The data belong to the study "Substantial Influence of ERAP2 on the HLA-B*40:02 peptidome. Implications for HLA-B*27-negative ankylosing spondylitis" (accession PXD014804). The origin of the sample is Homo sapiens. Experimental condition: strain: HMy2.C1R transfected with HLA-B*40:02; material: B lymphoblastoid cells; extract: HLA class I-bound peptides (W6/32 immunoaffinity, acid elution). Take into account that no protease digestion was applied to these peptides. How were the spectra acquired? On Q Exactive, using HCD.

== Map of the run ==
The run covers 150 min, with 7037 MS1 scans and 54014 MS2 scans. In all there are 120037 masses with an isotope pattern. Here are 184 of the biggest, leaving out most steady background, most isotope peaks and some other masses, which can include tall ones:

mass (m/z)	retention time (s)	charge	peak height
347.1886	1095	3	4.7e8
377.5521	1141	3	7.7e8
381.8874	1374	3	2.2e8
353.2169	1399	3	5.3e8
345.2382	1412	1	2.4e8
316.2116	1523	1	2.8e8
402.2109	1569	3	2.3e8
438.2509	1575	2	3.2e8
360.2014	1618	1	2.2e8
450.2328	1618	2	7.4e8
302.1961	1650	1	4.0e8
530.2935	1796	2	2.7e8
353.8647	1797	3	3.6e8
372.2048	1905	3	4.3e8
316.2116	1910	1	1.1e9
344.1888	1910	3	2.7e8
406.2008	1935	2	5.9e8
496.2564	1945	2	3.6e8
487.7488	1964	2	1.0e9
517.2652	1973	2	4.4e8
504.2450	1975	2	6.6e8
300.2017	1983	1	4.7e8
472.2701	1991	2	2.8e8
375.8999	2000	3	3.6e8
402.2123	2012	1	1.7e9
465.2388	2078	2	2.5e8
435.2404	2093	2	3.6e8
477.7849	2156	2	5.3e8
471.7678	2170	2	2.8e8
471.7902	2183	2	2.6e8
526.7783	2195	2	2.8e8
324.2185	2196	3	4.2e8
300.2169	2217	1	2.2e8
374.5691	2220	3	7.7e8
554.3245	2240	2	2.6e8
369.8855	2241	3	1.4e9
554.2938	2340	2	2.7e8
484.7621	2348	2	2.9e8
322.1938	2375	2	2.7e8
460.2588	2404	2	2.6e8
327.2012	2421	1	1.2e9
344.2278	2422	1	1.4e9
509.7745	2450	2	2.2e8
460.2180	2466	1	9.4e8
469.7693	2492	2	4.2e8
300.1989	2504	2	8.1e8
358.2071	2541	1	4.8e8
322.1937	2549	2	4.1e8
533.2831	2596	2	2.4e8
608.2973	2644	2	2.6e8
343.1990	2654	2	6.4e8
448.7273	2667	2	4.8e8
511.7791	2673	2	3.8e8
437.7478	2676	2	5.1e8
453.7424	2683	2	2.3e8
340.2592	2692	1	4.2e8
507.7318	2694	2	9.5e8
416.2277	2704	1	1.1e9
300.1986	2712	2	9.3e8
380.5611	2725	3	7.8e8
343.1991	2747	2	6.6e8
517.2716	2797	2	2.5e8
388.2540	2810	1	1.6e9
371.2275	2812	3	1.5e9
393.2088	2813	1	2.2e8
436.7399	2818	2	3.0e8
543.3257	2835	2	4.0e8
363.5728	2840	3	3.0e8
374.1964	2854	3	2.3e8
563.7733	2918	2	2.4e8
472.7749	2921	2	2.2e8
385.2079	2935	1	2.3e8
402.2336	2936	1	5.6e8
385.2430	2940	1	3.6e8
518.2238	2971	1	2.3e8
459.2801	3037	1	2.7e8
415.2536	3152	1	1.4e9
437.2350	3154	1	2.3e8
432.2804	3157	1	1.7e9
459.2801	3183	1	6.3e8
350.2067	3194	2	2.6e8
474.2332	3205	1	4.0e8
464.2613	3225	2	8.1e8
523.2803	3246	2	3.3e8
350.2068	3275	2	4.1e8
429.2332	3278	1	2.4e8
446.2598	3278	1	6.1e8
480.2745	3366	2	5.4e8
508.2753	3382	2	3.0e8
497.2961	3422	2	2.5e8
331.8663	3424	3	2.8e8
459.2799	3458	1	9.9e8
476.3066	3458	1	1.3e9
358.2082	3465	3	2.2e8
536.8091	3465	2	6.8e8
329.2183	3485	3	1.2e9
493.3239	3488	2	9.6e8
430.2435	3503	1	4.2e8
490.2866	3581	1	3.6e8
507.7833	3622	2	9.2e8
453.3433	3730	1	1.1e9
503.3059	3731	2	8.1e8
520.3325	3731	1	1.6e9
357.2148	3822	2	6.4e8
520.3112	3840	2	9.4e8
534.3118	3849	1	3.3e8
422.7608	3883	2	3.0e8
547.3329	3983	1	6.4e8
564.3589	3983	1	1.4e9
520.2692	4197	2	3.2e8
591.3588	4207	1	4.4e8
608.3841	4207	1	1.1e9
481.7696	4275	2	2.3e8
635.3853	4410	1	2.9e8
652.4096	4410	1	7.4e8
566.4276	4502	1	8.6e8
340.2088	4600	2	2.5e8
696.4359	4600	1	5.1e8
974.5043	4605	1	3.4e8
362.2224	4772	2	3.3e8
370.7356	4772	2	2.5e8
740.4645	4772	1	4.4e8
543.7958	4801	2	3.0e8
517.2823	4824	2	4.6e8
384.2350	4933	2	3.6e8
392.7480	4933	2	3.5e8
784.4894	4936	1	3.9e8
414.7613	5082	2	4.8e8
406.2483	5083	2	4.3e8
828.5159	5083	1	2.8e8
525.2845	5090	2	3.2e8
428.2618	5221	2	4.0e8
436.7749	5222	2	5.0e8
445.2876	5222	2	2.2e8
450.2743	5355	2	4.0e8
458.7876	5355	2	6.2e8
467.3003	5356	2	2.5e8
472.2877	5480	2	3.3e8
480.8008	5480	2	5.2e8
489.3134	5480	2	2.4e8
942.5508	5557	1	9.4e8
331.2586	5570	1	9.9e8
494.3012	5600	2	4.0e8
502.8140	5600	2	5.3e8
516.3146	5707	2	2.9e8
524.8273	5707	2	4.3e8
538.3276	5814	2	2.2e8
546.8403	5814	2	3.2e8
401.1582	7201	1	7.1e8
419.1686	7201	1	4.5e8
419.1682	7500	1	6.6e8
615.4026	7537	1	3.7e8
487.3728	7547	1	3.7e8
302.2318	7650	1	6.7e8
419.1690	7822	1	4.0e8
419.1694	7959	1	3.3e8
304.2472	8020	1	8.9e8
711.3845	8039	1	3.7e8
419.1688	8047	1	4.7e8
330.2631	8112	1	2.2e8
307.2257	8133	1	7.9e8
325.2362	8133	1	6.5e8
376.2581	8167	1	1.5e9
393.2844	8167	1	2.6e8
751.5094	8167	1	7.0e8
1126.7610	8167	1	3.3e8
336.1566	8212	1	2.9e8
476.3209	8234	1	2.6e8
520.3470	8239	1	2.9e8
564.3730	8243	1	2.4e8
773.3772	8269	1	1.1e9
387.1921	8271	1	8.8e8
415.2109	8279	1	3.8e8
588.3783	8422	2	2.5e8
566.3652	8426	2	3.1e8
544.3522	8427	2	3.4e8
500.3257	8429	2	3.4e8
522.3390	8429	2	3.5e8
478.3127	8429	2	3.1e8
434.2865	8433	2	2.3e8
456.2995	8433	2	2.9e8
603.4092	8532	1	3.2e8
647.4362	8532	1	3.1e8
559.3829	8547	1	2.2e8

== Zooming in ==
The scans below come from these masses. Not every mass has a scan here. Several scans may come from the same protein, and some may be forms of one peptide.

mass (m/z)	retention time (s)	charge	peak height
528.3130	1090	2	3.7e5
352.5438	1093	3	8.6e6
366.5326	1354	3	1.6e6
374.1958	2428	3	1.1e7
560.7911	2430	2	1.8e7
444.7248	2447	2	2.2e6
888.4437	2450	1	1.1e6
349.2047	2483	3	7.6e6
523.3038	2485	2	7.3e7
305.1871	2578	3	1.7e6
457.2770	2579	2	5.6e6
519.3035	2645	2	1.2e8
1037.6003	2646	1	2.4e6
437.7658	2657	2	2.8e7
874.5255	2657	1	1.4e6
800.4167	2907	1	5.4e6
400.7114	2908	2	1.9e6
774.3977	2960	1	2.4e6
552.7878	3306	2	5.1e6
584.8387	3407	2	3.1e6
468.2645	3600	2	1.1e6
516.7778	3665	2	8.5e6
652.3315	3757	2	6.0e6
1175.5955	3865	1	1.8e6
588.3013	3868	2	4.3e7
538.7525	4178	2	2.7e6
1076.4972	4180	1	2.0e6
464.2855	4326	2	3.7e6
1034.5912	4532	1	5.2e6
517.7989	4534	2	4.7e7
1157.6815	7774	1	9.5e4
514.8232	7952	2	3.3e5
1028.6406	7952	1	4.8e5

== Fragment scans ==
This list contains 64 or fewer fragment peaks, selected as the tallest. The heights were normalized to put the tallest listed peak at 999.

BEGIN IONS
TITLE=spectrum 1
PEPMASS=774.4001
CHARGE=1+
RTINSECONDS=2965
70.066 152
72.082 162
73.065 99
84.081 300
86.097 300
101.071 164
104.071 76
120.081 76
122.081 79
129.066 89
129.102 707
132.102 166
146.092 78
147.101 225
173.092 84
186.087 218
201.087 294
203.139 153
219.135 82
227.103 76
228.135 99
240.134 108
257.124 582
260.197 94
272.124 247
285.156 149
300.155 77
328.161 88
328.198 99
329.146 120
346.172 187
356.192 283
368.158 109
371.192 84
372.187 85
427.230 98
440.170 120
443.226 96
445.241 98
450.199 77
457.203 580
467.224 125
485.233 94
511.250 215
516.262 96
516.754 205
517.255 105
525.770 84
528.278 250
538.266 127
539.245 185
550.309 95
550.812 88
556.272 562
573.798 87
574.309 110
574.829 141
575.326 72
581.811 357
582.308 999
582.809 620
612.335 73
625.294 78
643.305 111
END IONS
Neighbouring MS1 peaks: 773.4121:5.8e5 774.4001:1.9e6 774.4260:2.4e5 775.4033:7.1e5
Call: AEAGQVSL - secure
What each peak is: 72.082 V immonium, 86.097 L/I immonium, 101.071 Q immonium, 132.102 y1, 173.092 a2, 201.087 b2, 219.135 y2, 257.124 internal AGQ, 272.124 b3, 285.156 internal GQV, 329.146 b4, 356.192 internal AGQV, 372.187 internal GQVS, 457.203 b5, 528.278 a6, 538.266 b6-H2O, 539.245 b6-NH3, 556.272 b6, 625.294 b7-H2O, 643.305 b7

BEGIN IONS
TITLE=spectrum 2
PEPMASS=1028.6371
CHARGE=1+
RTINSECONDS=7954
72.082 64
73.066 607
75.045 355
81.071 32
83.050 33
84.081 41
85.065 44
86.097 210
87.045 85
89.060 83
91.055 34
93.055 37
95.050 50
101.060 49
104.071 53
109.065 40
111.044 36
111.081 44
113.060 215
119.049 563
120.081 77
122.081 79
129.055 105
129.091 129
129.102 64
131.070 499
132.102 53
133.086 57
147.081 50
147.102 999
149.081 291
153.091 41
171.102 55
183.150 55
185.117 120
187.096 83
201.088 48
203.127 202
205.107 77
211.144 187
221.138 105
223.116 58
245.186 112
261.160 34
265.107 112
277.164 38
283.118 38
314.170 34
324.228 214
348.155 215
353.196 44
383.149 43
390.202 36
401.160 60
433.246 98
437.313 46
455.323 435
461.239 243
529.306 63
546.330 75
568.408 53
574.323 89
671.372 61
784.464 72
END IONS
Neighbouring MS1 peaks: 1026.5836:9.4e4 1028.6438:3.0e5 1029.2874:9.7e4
Call: AEFLLPLLI - secure
What each peak is: 86.097 L/I immonium, 120.081 F immonium, 132.102 y1, 201.088 b2, 245.186 y2, 324.228 internal LLP, 348.155 b3, 390.202 internal EFL, 433.246 a4, 437.313 y4-H2O, 455.323 y4, 461.239 b4, 546.330 a5, 568.408 y5, 574.323 b5, 671.372 b6, 784.464 b7

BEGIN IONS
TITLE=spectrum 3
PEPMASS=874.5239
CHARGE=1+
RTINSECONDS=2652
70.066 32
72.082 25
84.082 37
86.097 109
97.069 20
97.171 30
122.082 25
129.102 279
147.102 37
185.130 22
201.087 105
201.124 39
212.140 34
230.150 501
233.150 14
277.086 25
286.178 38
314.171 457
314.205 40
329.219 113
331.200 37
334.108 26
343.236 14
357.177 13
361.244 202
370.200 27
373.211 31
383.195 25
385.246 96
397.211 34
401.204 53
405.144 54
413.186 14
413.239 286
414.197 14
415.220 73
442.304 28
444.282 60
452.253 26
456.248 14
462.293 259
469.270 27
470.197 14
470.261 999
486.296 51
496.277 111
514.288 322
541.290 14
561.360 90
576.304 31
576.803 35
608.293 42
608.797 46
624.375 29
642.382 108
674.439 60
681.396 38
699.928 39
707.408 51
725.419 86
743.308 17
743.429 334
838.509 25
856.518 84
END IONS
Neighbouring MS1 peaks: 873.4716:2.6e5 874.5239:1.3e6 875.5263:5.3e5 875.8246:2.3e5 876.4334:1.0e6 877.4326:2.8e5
Call: AEIVTKTI - secure
What each peak is: 72.082 V immonium, 84.082 K-NH3 immonium, 86.097 L/I immonium, 201.087 b2, 201.124 internal VT, 212.140 internal TK-H2O, 230.150 internal TK, 233.150 y2, 286.178 a3, 314.171 b3, 314.205 internal IVT, 329.219 internal VTK, 331.200 internal TKT, 343.236 y3-H2O, 361.244 y3, 385.246 a4, 413.239 b4, 442.304 internal IVTK, 444.282 y4-H2O, 462.293 y4, 486.296 a5, 496.277 b5-H2O, 514.288 b5, 561.360 y5, 624.375 b6-H2O, 642.382 b6, 674.439 y6, 725.419 b7-H2O, 743.429 b7, 856.518 parent-H2O

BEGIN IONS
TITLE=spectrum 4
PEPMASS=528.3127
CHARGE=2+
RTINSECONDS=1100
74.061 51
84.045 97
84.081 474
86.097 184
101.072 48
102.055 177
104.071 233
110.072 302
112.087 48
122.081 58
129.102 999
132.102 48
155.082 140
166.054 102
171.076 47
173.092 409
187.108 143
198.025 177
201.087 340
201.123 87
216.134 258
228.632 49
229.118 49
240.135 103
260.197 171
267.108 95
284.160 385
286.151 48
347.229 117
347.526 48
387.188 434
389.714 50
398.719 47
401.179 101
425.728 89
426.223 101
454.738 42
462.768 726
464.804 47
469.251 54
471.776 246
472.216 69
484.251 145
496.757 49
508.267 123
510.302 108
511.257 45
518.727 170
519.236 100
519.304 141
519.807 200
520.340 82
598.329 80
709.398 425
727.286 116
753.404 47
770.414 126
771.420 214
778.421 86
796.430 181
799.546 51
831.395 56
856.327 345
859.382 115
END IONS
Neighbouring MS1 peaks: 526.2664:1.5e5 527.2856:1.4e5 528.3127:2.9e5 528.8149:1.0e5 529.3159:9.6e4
Call: RETPPKSKL - secure
What each peak is: 74.061 T immonium, 84.045 E-H2O immonium, 84.081 K-NH3 immonium, 86.097 L/I immonium, 102.055 E immonium, 112.087 R-NH3 immonium, 132.102 y1, 260.197 y2, 286.151 b2, 347.229 y3, 389.714 b7-H2O++, 398.719 b7++, 462.768 b8++, 484.251 b4, 519.304 parent-H2O++, 709.398 b6, 778.421 b7-H2O, 796.430 b7

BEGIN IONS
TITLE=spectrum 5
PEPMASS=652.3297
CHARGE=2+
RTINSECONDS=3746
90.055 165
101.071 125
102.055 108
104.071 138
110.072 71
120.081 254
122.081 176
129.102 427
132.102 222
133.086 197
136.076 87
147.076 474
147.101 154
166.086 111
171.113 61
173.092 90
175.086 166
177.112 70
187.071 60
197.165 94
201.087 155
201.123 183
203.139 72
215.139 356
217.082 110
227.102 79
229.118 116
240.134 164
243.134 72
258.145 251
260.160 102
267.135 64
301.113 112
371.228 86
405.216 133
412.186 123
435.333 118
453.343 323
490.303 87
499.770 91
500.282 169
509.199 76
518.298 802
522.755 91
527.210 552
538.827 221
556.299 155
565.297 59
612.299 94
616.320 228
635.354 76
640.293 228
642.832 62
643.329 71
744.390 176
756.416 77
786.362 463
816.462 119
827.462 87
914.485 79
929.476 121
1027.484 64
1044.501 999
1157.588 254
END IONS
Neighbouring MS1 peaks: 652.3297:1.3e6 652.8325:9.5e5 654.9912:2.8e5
Call: KEFLPEGQDIGA - secure
What each peak is: 90.055 y1, 101.071 Q immonium, 102.055 E immonium, 120.081 F immonium, 147.076 y2, 171.113 internal IG, 187.071 internal EG, 201.123 internal DI-CO, 227.102 internal PE, 229.118 internal DI, 240.134 b2-H2O, 258.145 b2, 260.160 y3, 301.113 internal GQD, 405.216 b3, 412.186 internal PEGQ, 490.303 a4, 500.282 b4-H2O, 518.298 b4, 522.755 b9++, 527.210 internal PEGQD, 640.293 internal PEGQDI, 643.329 parent-H2O++, 744.390 b6, 786.362 y8, 929.476 b8, 1027.484 b9-NH3, 1044.501 b9, 1157.588 b10

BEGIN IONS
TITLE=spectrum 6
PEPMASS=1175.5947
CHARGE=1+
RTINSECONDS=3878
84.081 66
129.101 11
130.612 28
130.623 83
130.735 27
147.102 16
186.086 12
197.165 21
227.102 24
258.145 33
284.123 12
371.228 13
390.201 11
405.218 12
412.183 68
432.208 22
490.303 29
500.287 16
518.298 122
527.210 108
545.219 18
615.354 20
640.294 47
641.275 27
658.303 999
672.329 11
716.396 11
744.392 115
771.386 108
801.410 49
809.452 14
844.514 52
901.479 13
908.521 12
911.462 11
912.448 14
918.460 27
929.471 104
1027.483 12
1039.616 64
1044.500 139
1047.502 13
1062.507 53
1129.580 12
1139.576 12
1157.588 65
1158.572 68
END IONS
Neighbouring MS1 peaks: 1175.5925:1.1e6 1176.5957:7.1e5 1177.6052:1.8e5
Compared with scan 5, the neutral mass is about 128.06 Da lighter. Recurring here: scan 5's b2, b4, b6, b8 and b9. Moved by the same mass: scan 5's y8 to 658.303 (y6 here).
Call: KEFLPEGQDI - secure
What each peak is: 84.081 K-NH3 immonium, 186.086 internal GQ, 227.102 internal PE, 258.145 b2, 284.123 internal PEG, 390.201 internal EFL, 412.183 internal PEGQ, 432.208 y4, 490.303 a4, 518.298 b4, 527.210 internal PEGQD, 615.354 b5, 640.294 y6-H2O, 641.275 y6-NH3, 658.303 y6, 716.396 a6, 744.392 b6, 771.386 y7, 801.410 b7, 901.479 a8, 911.462 b8-H2O, 912.448 b8-NH3, 918.460 y8, 929.471 b8, 1044.500 b9, 1047.502 y9, 1157.588 parent-H2O, 1158.572 parent-NH3

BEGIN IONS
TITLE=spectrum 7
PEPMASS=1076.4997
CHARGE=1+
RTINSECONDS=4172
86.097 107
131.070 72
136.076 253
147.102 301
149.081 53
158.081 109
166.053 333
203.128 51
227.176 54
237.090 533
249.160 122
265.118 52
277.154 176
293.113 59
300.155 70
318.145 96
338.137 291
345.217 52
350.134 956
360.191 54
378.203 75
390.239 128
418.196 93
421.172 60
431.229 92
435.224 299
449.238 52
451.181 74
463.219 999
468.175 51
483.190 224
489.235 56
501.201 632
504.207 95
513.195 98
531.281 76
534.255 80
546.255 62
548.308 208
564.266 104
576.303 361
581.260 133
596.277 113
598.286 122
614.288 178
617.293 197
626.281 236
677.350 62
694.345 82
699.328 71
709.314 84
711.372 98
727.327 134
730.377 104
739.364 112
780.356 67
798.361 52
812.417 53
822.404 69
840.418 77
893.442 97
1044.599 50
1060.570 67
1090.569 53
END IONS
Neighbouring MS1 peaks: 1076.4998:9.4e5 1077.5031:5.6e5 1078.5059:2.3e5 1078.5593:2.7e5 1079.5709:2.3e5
Call: GEYIIYTAM[Oxidation] - secure
What each peak is: 86.097 L/I immonium, 136.076 Y immonium, 166.053 y1, 227.176 internal II, 237.090 y2, 249.160 internal YI-CO, 265.118 internal YT, 277.154 internal YI, 293.113 internal EY, 338.137 y3, 350.134 b3, 360.191 internal IYT-H2O, 378.203 internal IYT, 390.239 internal YII, 435.224 a4, 449.238 internal IYTA, 463.219 b4, 483.190 y4-H2O, 501.201 y4, 548.308 a5, 576.303 b5, 596.277 y5-H2O, 614.288 y5, 711.372 a6, 739.364 b6, 812.417 a7, 822.404 b7-H2O, 840.418 b7, 893.442 b8-H2O

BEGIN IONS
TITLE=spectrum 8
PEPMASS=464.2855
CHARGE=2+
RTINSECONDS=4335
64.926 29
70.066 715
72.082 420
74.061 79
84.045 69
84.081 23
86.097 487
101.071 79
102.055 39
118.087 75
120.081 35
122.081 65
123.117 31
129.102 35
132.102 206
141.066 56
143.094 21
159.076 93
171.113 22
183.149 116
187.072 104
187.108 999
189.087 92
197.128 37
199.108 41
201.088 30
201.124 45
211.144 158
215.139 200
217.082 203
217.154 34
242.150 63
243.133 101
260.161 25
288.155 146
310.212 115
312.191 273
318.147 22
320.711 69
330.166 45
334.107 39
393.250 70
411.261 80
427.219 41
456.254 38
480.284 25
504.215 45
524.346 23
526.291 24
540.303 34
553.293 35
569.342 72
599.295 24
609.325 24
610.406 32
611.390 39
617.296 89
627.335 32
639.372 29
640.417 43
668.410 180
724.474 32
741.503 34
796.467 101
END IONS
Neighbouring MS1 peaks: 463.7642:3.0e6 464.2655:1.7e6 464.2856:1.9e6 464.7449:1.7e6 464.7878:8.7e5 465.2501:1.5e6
Call: GEIRIVQL - secure
What each peak is: 72.082 V immonium, 84.045 E-H2O immonium, 86.097 L/I immonium, 101.071 Q immonium, 102.055 E immonium, 132.102 y1, 159.076 a2, 187.072 b2, 242.150 y2-H2O, 243.133 y2-NH3, 260.161 y2, 456.254 b4, 569.342 b5, 611.390 y5-NH3, 640.417 a6, 668.410 b6, 724.474 y6-NH3, 741.503 y6, 796.467 b7
Probable second peptide in the scan: GEM[Oxidation]VALPPV (2+), giving 118.087 y1, 215.139 y2, 312.191 y3, 334.107 b3, 504.215 b5, 617.296 b6

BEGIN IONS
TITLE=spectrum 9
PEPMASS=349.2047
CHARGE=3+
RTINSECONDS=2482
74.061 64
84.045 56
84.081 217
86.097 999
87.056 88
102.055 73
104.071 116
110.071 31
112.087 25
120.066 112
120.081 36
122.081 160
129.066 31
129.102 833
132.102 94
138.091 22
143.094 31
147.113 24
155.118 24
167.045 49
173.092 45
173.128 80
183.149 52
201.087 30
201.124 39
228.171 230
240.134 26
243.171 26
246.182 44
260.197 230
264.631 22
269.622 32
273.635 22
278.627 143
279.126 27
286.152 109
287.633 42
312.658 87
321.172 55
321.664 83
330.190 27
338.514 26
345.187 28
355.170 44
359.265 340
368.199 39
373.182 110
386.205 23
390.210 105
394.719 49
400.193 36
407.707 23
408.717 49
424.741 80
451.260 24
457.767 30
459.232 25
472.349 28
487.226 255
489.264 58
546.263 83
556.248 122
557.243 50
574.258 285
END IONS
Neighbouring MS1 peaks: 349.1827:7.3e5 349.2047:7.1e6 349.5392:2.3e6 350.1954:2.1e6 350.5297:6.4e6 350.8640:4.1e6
Call: RESNSIVKI - secure
What each peak is: 84.045 E-H2O immonium, 84.081 K-NH3 immonium, 86.097 L/I immonium, 87.056 N immonium, 102.055 E immonium, 112.087 R-NH3 immonium, 132.102 y1, 173.128 internal SI-CO, 201.124 internal SI, 228.171 internal VK, 243.171 y2-NH3, 260.197 y2, 278.627 b5-H2O++, 286.152 b2, 287.633 b5++, 345.187 a3, 355.170 b3-H2O, 359.265 y3, 373.182 b3, 459.232 a4, 472.349 y4, 487.226 b4, 546.263 a5, 556.248 b5-H2O, 574.258 b5

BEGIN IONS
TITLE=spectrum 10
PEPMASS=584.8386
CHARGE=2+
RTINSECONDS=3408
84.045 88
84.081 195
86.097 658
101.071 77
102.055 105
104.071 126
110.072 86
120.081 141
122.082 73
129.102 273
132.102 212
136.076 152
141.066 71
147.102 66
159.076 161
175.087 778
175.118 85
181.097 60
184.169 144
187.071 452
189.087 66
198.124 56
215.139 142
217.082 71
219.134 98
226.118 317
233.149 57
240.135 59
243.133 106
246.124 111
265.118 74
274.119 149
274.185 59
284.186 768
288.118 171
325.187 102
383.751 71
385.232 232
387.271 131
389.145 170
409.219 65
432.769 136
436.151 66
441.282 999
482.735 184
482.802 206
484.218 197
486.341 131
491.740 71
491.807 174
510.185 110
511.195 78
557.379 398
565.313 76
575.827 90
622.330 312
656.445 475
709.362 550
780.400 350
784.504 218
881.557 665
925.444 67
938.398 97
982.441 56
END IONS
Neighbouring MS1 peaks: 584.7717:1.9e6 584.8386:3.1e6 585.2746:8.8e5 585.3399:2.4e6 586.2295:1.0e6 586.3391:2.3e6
Call: GETPQVAVIVR - secure
What each peak is: 84.045 E-H2O immonium, 86.097 L/I immonium, 101.071 Q immonium, 102.055 E immonium, 159.076 a2, 175.118 y1, 187.071 b2, 198.124 internal PQ-CO, 226.118 internal PQ, 274.185 y2, 288.118 b3, 325.187 internal PQV, 387.271 y3, 432.769 y8-NH3++, 441.282 y8++, 482.802 y9-H2O++, 486.341 y4, 491.807 y9++, 557.379 y5, 575.827 parent-H2O++, 656.445 y6, 784.504 y7, 881.557 y8

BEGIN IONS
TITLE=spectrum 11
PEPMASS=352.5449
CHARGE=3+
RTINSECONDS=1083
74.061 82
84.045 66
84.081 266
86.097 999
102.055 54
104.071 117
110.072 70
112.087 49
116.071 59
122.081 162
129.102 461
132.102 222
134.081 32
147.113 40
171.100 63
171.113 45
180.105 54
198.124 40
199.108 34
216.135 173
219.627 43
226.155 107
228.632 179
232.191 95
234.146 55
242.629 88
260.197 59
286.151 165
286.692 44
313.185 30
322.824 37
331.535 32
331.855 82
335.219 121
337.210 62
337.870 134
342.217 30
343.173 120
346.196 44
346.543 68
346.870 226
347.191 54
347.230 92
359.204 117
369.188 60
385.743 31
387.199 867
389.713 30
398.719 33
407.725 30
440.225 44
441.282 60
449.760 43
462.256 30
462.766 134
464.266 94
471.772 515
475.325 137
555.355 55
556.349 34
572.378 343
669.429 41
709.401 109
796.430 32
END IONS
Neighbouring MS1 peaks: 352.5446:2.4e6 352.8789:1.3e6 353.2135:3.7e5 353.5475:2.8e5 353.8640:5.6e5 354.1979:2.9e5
Same neutral mass as scan 4, in a different charge state and at about the same time. Shared peaks include scan 4's b2, b6, b7, b7++, b8++, y1, y2 and y3.
Call: RETPPKSKL - secure
What each peak is: 74.061 T immonium, 84.045 E-H2O immonium, 84.081 K-NH3 immonium, 86.097 L/I immonium, 102.055 E immonium, 112.087 R-NH3 immonium, 132.102 y1, 171.113 internal TP-CO, 198.124 internal KS-H2O, 199.108 internal TP, 216.135 internal KS, 226.155 internal PK, 242.629 b4++, 260.197 y2, 286.151 b2, 286.692 y5++, 313.185 internal PKS, 335.219 y6++, 346.196 b6-H2O++, 346.543 parent-H2O+++, 346.870 parent-NH3+++, 347.230 y3, 359.204 a3, 369.188 b3-H2O, 385.743 y7++, 387.199 b3, 389.713 b7-H2O++, 398.719 b7++, 441.282 internal PKSK, 462.766 b8++, 475.325 y4, 555.355 y5-NH3, 572.378 y5, 669.429 y6, 709.401 b6, 796.430 b7

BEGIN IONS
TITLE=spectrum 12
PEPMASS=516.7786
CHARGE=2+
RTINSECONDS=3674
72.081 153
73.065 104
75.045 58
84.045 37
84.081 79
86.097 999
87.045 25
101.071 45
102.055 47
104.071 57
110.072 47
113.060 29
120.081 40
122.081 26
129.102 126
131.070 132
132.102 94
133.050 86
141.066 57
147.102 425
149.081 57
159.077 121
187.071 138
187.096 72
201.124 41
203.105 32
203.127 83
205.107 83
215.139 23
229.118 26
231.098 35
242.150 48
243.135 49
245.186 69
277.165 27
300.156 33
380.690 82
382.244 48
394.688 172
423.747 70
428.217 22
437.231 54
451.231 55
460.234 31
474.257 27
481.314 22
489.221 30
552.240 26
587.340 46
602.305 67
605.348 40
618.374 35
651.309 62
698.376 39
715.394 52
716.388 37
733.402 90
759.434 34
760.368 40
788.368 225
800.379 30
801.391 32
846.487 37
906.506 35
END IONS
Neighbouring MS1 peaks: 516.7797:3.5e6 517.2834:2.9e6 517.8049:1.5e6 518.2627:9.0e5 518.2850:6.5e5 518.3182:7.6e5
Call: GEIDHVHIL - secure
What each peak is: 72.081 V immonium, 84.045 E-H2O immonium, 86.097 L/I immonium, 102.055 E immonium, 110.072 H immonium, 132.102 y1, 159.077 a2, 187.071 b2, 201.124 internal ID-CO, 215.139 internal EI-CO, 229.118 internal ID, 243.135 internal EI, 245.186 y2, 300.156 b3, 382.244 y3, 394.688 b7++, 423.747 y7++, 451.231 b8++, 481.314 y4, 489.221 internal DHVH, 552.240 b5, 618.374 y5, 651.309 b6, 715.394 y6-H2O, 733.402 y6, 788.368 b7, 846.487 y7

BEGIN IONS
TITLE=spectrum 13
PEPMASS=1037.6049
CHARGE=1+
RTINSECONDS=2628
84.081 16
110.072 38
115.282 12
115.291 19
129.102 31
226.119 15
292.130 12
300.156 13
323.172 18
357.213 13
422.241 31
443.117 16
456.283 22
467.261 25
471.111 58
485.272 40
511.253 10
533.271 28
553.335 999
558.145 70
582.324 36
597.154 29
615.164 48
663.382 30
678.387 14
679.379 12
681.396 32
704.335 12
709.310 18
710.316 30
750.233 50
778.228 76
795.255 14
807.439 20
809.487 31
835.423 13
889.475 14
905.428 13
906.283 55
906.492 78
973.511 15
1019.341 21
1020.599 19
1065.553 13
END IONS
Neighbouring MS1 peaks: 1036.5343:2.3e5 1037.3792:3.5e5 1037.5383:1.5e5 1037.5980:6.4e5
Call: VEKQPPQVL - probable
What each peak is: 84.081 K-NH3 immonium, 226.119 internal QP, 323.172 internal QPP, 357.213 b3, 422.241 internal PPQV, 456.283 y4, 467.261 b4-H2O, 485.272 b4, 553.335 y5, 582.324 b5, 679.379 b6, 681.396 y6, 807.439 b7, 809.487 y7, 889.475 b8-NH3

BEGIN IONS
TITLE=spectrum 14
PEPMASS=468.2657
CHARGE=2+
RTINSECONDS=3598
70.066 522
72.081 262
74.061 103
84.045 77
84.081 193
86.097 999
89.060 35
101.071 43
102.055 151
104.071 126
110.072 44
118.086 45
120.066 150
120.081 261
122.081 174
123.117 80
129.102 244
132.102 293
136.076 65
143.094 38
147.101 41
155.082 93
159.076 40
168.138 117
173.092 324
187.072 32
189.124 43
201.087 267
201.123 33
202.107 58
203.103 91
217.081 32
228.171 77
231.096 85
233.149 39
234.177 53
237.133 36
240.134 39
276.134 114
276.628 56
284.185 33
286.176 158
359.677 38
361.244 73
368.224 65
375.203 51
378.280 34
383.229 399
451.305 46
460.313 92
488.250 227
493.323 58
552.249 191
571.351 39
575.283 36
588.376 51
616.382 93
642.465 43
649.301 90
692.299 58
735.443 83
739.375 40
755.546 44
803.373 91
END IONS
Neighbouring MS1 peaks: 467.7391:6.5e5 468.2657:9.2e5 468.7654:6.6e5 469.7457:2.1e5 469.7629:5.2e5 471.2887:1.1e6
Call: AEFQVKIT - secure
What each peak is: 72.081 V immonium, 74.061 T immonium, 84.045 E-H2O immonium, 84.081 K-NH3 immonium, 86.097 L/I immonium, 101.071 Q immonium, 102.055 y1-H2O, 120.066 y1, 120.081 F immonium, 173.092 a2, 201.087 b2, 233.149 y2, 286.176 y5-NH3++, 361.244 y3, 368.224 y6++, 375.203 internal FQV, 460.313 y4, 571.351 y5-NH3, 575.283 b5, 588.376 y5, 735.443 y6
Probable second peptide in the scan: KEFM[Oxidation]PPGL (2+), giving 132.102 y1, 189.124 y2, 383.229 y4, 552.249 b4, 649.301 b5, 803.373 b7

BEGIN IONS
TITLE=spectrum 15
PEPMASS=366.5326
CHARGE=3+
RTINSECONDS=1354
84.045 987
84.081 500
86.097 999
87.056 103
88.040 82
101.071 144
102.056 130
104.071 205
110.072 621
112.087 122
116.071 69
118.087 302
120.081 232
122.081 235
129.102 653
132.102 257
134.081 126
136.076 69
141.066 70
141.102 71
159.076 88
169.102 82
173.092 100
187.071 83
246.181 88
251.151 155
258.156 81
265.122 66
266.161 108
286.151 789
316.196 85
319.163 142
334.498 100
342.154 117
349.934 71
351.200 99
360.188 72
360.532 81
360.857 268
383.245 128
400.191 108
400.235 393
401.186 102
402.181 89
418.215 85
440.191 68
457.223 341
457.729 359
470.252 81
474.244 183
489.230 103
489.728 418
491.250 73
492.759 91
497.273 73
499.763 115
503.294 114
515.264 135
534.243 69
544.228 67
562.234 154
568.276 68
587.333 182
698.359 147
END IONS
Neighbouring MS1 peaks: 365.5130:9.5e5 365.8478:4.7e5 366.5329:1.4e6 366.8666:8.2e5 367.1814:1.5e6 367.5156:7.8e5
Call: REPQGFHKV - secure
What each peak is: 84.045 E-H2O immonium, 84.081 K-NH3 immonium, 101.071 Q immonium, 102.056 E immonium, 110.072 H immonium, 112.087 R-NH3 immonium, 118.087 y1, 120.081 F immonium, 246.181 y2, 258.156 a2, 286.151 b2, 342.154 internal GFH, 360.532 parent-H2O+++, 360.857 parent-NH3+++, 383.245 y3, 470.252 internal GFHK, 568.276 b5, 587.333 y5, 698.359 y6-NH3

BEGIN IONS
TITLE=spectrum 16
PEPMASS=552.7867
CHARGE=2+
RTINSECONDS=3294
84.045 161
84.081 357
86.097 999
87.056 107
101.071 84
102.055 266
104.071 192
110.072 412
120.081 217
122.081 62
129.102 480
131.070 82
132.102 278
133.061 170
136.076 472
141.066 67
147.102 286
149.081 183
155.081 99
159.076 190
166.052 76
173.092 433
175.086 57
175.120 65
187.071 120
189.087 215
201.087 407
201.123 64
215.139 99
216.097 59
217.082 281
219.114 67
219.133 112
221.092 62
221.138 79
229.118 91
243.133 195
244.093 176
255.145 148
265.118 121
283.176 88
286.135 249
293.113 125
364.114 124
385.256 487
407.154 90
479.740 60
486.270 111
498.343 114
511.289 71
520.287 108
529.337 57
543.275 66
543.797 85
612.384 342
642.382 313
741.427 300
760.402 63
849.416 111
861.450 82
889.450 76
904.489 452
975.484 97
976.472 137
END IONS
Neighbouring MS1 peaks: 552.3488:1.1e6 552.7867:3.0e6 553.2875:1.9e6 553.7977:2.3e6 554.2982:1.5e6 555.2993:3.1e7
Call: AEYENIPIR - secure
What each peak is: 84.045 E-H2O immonium, 86.097 L/I immonium, 87.056 N immonium, 102.055 E immonium, 136.076 Y immonium, 173.092 a2, 175.120 y1, 201.087 b2, 385.256 y3, 407.154 internal YEN, 498.343 y4, 612.384 y5, 741.427 y6, 904.489 y7

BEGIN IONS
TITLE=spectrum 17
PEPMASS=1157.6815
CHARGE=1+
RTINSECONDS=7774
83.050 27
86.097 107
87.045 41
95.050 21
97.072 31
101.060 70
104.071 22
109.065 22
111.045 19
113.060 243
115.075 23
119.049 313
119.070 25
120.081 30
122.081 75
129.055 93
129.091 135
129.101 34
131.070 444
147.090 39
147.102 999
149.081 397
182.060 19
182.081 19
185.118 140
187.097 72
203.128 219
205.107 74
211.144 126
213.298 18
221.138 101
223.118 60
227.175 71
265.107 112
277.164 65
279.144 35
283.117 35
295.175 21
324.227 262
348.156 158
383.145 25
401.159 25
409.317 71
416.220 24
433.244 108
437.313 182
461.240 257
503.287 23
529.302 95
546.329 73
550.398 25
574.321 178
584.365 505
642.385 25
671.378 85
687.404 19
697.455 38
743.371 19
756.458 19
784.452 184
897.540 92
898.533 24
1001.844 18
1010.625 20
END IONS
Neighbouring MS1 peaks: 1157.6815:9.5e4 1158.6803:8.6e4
Compared with scan 2, the neutral mass is about 129.04 Da heavier. Shared peaks include that scan's b3, b4, b5, b6 and b7. Moved by the same mass: that scan's y4 to 584.365 (y5 here), y5 to 697.455 (y6 here).
Call: AEFLLPLLIE - secure
What each peak is: 86.097 L/I immonium, 120.081 F immonium, 324.227 internal LLP, 348.156 b3, 433.244 a4, 437.313 internal LLPL, 461.240 b4, 503.287 internal EFLL, 546.329 a5, 574.321 b5, 584.365 y5, 671.378 b6, 697.455 y6, 784.452 b7, 897.540 b8, 1010.625 b9

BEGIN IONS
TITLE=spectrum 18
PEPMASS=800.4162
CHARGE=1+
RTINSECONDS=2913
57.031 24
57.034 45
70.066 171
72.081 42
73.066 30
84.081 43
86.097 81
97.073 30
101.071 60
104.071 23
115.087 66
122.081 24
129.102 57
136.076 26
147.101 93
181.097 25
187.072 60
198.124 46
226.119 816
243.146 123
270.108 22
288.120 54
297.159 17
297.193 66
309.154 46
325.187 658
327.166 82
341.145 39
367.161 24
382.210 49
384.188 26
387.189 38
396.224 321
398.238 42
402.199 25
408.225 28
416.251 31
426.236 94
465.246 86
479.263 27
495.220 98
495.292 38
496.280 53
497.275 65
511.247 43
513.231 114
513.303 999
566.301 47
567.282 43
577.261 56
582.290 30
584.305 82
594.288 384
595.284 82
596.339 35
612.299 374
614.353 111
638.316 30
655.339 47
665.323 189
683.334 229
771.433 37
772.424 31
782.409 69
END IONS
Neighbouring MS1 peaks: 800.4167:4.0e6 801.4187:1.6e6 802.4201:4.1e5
Relative to scan 10, this peptide measures about 368.25 Da lighter. The peaks in common include that scan's b2 and b3. Moved by the same mass: scan 10's y7 to 416.251 (y4 here), y8 to 513.303 (y5 here).
Call: GETPQVAV - secure
What each peak is: 70.066 P immonium, 72.081 V immonium, 101.071 Q immonium, 187.072 b2, 198.124 internal PQ-CO, 226.119 internal PQ, 288.120 b3, 309.154 internal TPQ-H2O, 325.187 internal PQV, 327.166 internal TPQ, 367.161 b4-H2O, 396.224 internal PQVA, 398.238 y4-H2O, 416.251 y4, 426.236 internal TPQV, 495.220 b5-H2O, 496.280 y5-NH3, 513.231 b5, 513.303 y5, 584.305 a6, 594.288 b6-H2O, 596.339 y6-H2O, 612.299 b6, 614.353 y6, 655.339 a7, 665.323 b7-H2O, 683.334 b7, 782.409 parent-H2O

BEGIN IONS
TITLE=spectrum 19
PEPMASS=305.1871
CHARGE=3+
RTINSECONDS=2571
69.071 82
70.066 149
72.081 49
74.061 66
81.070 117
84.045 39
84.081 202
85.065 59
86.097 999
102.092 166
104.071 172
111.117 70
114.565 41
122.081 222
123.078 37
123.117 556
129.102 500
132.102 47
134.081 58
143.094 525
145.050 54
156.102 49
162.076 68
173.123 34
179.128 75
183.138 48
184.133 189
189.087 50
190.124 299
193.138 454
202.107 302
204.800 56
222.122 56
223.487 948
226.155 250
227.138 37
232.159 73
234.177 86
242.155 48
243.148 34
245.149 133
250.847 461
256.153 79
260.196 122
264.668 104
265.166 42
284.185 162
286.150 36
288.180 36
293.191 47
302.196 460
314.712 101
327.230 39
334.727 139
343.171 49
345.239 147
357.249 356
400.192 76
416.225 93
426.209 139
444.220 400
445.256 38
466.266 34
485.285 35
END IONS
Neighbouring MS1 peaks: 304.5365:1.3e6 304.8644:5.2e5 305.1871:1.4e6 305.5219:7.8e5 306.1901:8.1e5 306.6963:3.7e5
Call: REGTIPKL - secure
What each peak is: 70.066 P immonium, 74.061 T immonium, 84.045 E-H2O immonium, 84.081 K-NH3 immonium, 86.097 L/I immonium, 132.102 y1, 179.128 y3++, 260.196 y2, 286.150 b2, 343.171 b3, 357.249 y3, 416.225 a4, 426.209 b4-H2O, 444.220 b4

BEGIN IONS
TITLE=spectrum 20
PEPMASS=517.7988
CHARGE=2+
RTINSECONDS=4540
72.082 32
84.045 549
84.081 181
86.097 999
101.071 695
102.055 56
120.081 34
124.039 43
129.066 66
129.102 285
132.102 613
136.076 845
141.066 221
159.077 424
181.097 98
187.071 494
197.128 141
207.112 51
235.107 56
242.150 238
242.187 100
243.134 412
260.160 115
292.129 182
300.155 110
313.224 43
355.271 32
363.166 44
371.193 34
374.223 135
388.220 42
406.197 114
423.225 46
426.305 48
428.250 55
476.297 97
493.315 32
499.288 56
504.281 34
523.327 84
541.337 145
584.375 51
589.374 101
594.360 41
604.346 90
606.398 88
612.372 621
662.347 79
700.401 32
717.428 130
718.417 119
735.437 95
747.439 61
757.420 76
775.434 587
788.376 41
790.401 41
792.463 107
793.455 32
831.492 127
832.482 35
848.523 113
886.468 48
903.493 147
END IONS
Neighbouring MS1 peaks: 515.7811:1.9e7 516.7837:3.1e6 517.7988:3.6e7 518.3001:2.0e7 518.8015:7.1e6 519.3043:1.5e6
Call: GELKIAYQL - secure
What each peak is: 84.045 E-H2O immonium, 84.081 K-NH3 immonium, 86.097 L/I immonium, 101.071 Q immonium, 102.055 E immonium, 132.102 y1, 136.076 Y immonium, 159.077 a2, 187.071 b2, 207.112 internal AY-CO, 235.107 internal AY, 242.150 y2-H2O, 242.187 internal LK, 243.134 y2-NH3, 260.160 y2, 292.129 internal YQ, 300.155 b3, 313.224 internal KIA, 355.271 internal LKI, 363.166 internal AYQ, 388.220 b7++, 406.197 y3-NH3, 423.225 y3, 426.305 internal LKIA, 428.250 b4, 523.327 b5-H2O, 541.337 b5, 584.375 a6, 594.360 b6-H2O, 612.372 b6, 718.417 y6-NH3, 735.437 y6, 747.439 a7, 757.420 b7-H2O, 775.434 b7, 831.492 y7-NH3, 848.523 y7, 886.468 b8-NH3, 903.493 b8

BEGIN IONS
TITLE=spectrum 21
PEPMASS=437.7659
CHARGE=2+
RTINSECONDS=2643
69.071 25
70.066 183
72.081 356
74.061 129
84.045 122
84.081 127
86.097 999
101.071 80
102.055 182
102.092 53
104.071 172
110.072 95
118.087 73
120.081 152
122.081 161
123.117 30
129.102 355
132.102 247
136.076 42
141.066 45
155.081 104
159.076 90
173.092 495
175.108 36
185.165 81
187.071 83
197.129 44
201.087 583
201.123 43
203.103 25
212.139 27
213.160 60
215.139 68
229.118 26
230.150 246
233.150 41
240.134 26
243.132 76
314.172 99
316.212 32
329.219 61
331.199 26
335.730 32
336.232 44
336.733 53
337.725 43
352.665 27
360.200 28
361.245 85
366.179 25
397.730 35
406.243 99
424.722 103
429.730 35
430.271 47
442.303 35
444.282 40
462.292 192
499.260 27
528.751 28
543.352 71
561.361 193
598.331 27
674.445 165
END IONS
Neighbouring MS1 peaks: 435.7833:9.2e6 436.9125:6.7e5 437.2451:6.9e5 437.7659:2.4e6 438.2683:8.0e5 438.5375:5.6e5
Same neutral mass as scan 3, in a different charge state and at about the same time. Shared peaks include that scan's b2, b3, y2, y3, y4, y5 and y6.
Call: AEIVTKTI - secure
What each peak is: 72.081 V immonium, 74.061 T immonium, 84.045 E-H2O immonium, 84.081 K-NH3 immonium, 86.097 L/I immonium, 102.055 E immonium, 132.102 y1, 173.092 a2, 185.165 internal IV-CO, 201.087 b2, 201.123 internal VT, 212.139 internal TK-H2O, 213.160 internal IV, 215.139 y2-H2O, 230.150 internal TK, 233.150 y2, 243.132 internal EI, 314.172 b3, 329.219 internal VTK, 331.199 internal TKT, 337.725 y6++, 361.245 y3, 442.303 internal IVTK, 444.282 y4-H2O, 462.292 y4, 543.352 y5-H2O, 561.361 y5, 674.445 y6

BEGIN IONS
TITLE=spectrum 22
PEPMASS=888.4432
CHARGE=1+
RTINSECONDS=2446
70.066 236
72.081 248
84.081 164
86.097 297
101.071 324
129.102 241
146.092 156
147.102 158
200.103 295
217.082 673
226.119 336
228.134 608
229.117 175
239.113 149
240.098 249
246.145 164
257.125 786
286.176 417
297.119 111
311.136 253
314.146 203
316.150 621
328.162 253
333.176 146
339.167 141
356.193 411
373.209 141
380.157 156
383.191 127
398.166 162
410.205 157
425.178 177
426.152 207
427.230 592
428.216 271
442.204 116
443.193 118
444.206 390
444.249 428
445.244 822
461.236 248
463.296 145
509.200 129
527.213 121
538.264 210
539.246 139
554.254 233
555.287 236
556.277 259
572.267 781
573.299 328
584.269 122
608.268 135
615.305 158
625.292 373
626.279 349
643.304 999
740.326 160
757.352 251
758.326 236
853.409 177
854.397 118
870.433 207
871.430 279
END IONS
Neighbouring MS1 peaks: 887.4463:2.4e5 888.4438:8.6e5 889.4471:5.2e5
Call: SEVQQANL - secure
What each peak is: 72.081 V immonium, 86.097 L/I immonium, 101.071 Q immonium, 200.103 internal QA, 217.082 b2, 228.134 y2-H2O, 229.117 internal EV, 246.145 y2, 257.125 internal QQ, 314.146 internal QAN, 316.150 b3, 328.162 internal QQA, 356.193 internal VQQ, 427.230 y4-H2O, 428.216 y4-NH3, 442.204 internal QQAN, 444.206 b4, 445.244 y4, 554.254 b5-H2O, 556.277 y5-NH3, 572.267 b5, 573.299 y5, 615.305 a6, 625.292 b6-H2O, 626.279 b6-NH3, 643.304 b6, 740.326 b7-NH3, 757.352 b7, 870.433 parent-H2O

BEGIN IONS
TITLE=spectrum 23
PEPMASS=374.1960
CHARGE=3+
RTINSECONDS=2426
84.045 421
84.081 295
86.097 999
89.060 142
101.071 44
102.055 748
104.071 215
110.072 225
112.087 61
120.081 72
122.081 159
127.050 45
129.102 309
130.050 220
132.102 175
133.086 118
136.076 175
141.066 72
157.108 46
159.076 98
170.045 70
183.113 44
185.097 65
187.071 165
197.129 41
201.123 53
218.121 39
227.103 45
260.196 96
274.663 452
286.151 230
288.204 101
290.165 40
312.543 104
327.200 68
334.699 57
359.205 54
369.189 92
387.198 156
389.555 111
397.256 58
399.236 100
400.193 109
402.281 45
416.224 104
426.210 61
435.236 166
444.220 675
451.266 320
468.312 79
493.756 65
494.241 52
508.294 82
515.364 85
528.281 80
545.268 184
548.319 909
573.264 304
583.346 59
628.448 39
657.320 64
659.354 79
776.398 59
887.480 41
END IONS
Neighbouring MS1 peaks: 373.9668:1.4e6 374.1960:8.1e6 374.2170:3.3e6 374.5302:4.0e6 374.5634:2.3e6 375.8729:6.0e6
Call: RETGEPYRL - secure
What each peak is: 84.045 E-H2O immonium, 86.097 L/I immonium, 102.055 E immonium, 112.087 R-NH3 immonium, 132.102 y1, 136.076 Y immonium, 141.066 internal TG-H2O, 159.076 internal TG, 185.097 b3-H2O++, 187.071 internal GE, 227.103 internal EP, 274.663 y4++, 286.151 b2, 288.204 y2, 359.205 a3, 369.189 b3-H2O, 387.198 b3, 416.224 a4, 426.210 b4-H2O, 444.220 b4, 451.266 y3, 545.268 a5, 548.319 y4, 573.264 b5, 659.354 y5-H2O

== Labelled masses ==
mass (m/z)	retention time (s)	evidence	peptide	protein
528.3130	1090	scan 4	RETPPKSKL	HP1BP3
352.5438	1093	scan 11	RETPPKSKL	HP1BP3
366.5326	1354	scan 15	REPQGFHKV	IGF2R
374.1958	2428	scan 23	RETGEPYRL	EIF4G1
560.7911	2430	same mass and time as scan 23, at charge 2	RETGEPYRL	EIF4G1
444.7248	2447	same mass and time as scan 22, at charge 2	SEVQQANL	COPB2
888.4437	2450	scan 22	SEVQQANL	COPB2
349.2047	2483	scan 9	RESNSIVKI	COPB2
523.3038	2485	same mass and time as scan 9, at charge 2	RESNSIVKI	COPB2
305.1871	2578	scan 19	REGTIPKL	IGF2R
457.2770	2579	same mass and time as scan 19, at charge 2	REGTIPKL	IGF2R
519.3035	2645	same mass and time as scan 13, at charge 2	VEKQPPQVL	STAT6
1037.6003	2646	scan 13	VEKQPPQVL	STAT6
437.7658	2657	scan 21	AEIVTKTI	SNRNP200
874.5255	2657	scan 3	AEIVTKTI	SNRNP200
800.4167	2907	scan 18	GETPQVAV	EIF4G1
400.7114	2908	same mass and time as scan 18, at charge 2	GETPQVAV	EIF4G1
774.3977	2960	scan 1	AEAGQVSL	STAT6
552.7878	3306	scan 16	AEYENIPIR	SNRNP200
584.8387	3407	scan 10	GETPQVAVIVR	EIF4G1
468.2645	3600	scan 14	AEFQVKIT	ATF7IP
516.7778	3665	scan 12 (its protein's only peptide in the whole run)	GEIDHVHIL	BTBD9 (rests on one peptide)
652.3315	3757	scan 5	KEFLPEGQDIGA	EIF4G1
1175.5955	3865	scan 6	KEFLPEGQDI	EIF4G1
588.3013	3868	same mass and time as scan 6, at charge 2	KEFLPEGQDI	EIF4G1
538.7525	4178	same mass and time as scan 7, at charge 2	GEYIIYTAM[Oxidation]	COPB2
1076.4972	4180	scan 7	GEYIIYTAM[Oxidation]	COPB2
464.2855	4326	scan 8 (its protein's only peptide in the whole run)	GEIRIVQL	WHR1 (rests on one peptide)
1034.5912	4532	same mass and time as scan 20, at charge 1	GELKIAYQL	COPB2
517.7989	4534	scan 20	GELKIAYQL	COPB2
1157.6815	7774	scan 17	AEFLLPLLIE	MMS19
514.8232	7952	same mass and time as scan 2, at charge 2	AEFLLPLLI	MMS19
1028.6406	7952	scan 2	AEFLLPLLI	MMS19

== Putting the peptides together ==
- Scans 1 and 13: 2 peptides of Signal transducer and activator of transcription 6 (STAT6, P42226). These scans cover residues 155-162 and 275-283 of its 847 residues.
- Scans 2 and 17: 2 peptides of MMS19 nucleotide excision repair protein homolog (MMS19, Q96T76). These scans cover residues 256-265 of its 1030 residues.
- Scans 3, 16 and 21: 2 peptides of U5 small nuclear ribonucleoprotein 200 kDa helicase (SNRNP200, O75643). These scans cover residues 1738-1745 and 1853-1861 of its 2136 residues.
- Scans 5, 6, 10, 18 and 23: 5 peptides of Eukaryotic translation initiation factor 4 gamma 1 (EIF4G1, Q04637). These scans cover residues 221-231, 305-313 and 1404-1415 of its 1599 residues.
- Scans 7, 9, 20 and 22: 4 peptides of Coatomer subunit beta' (COPB2, P35606). These scans cover residues 320-327, 373-381, 406-414 and 652-660 of its 906 residues.
- Scans 15 and 19: 2 peptides of Cation-independent mannose-6-phosphate receptor (IGF2R, P11717). These scans cover residues 293-300 and 1286-1294 of its 2491 residues.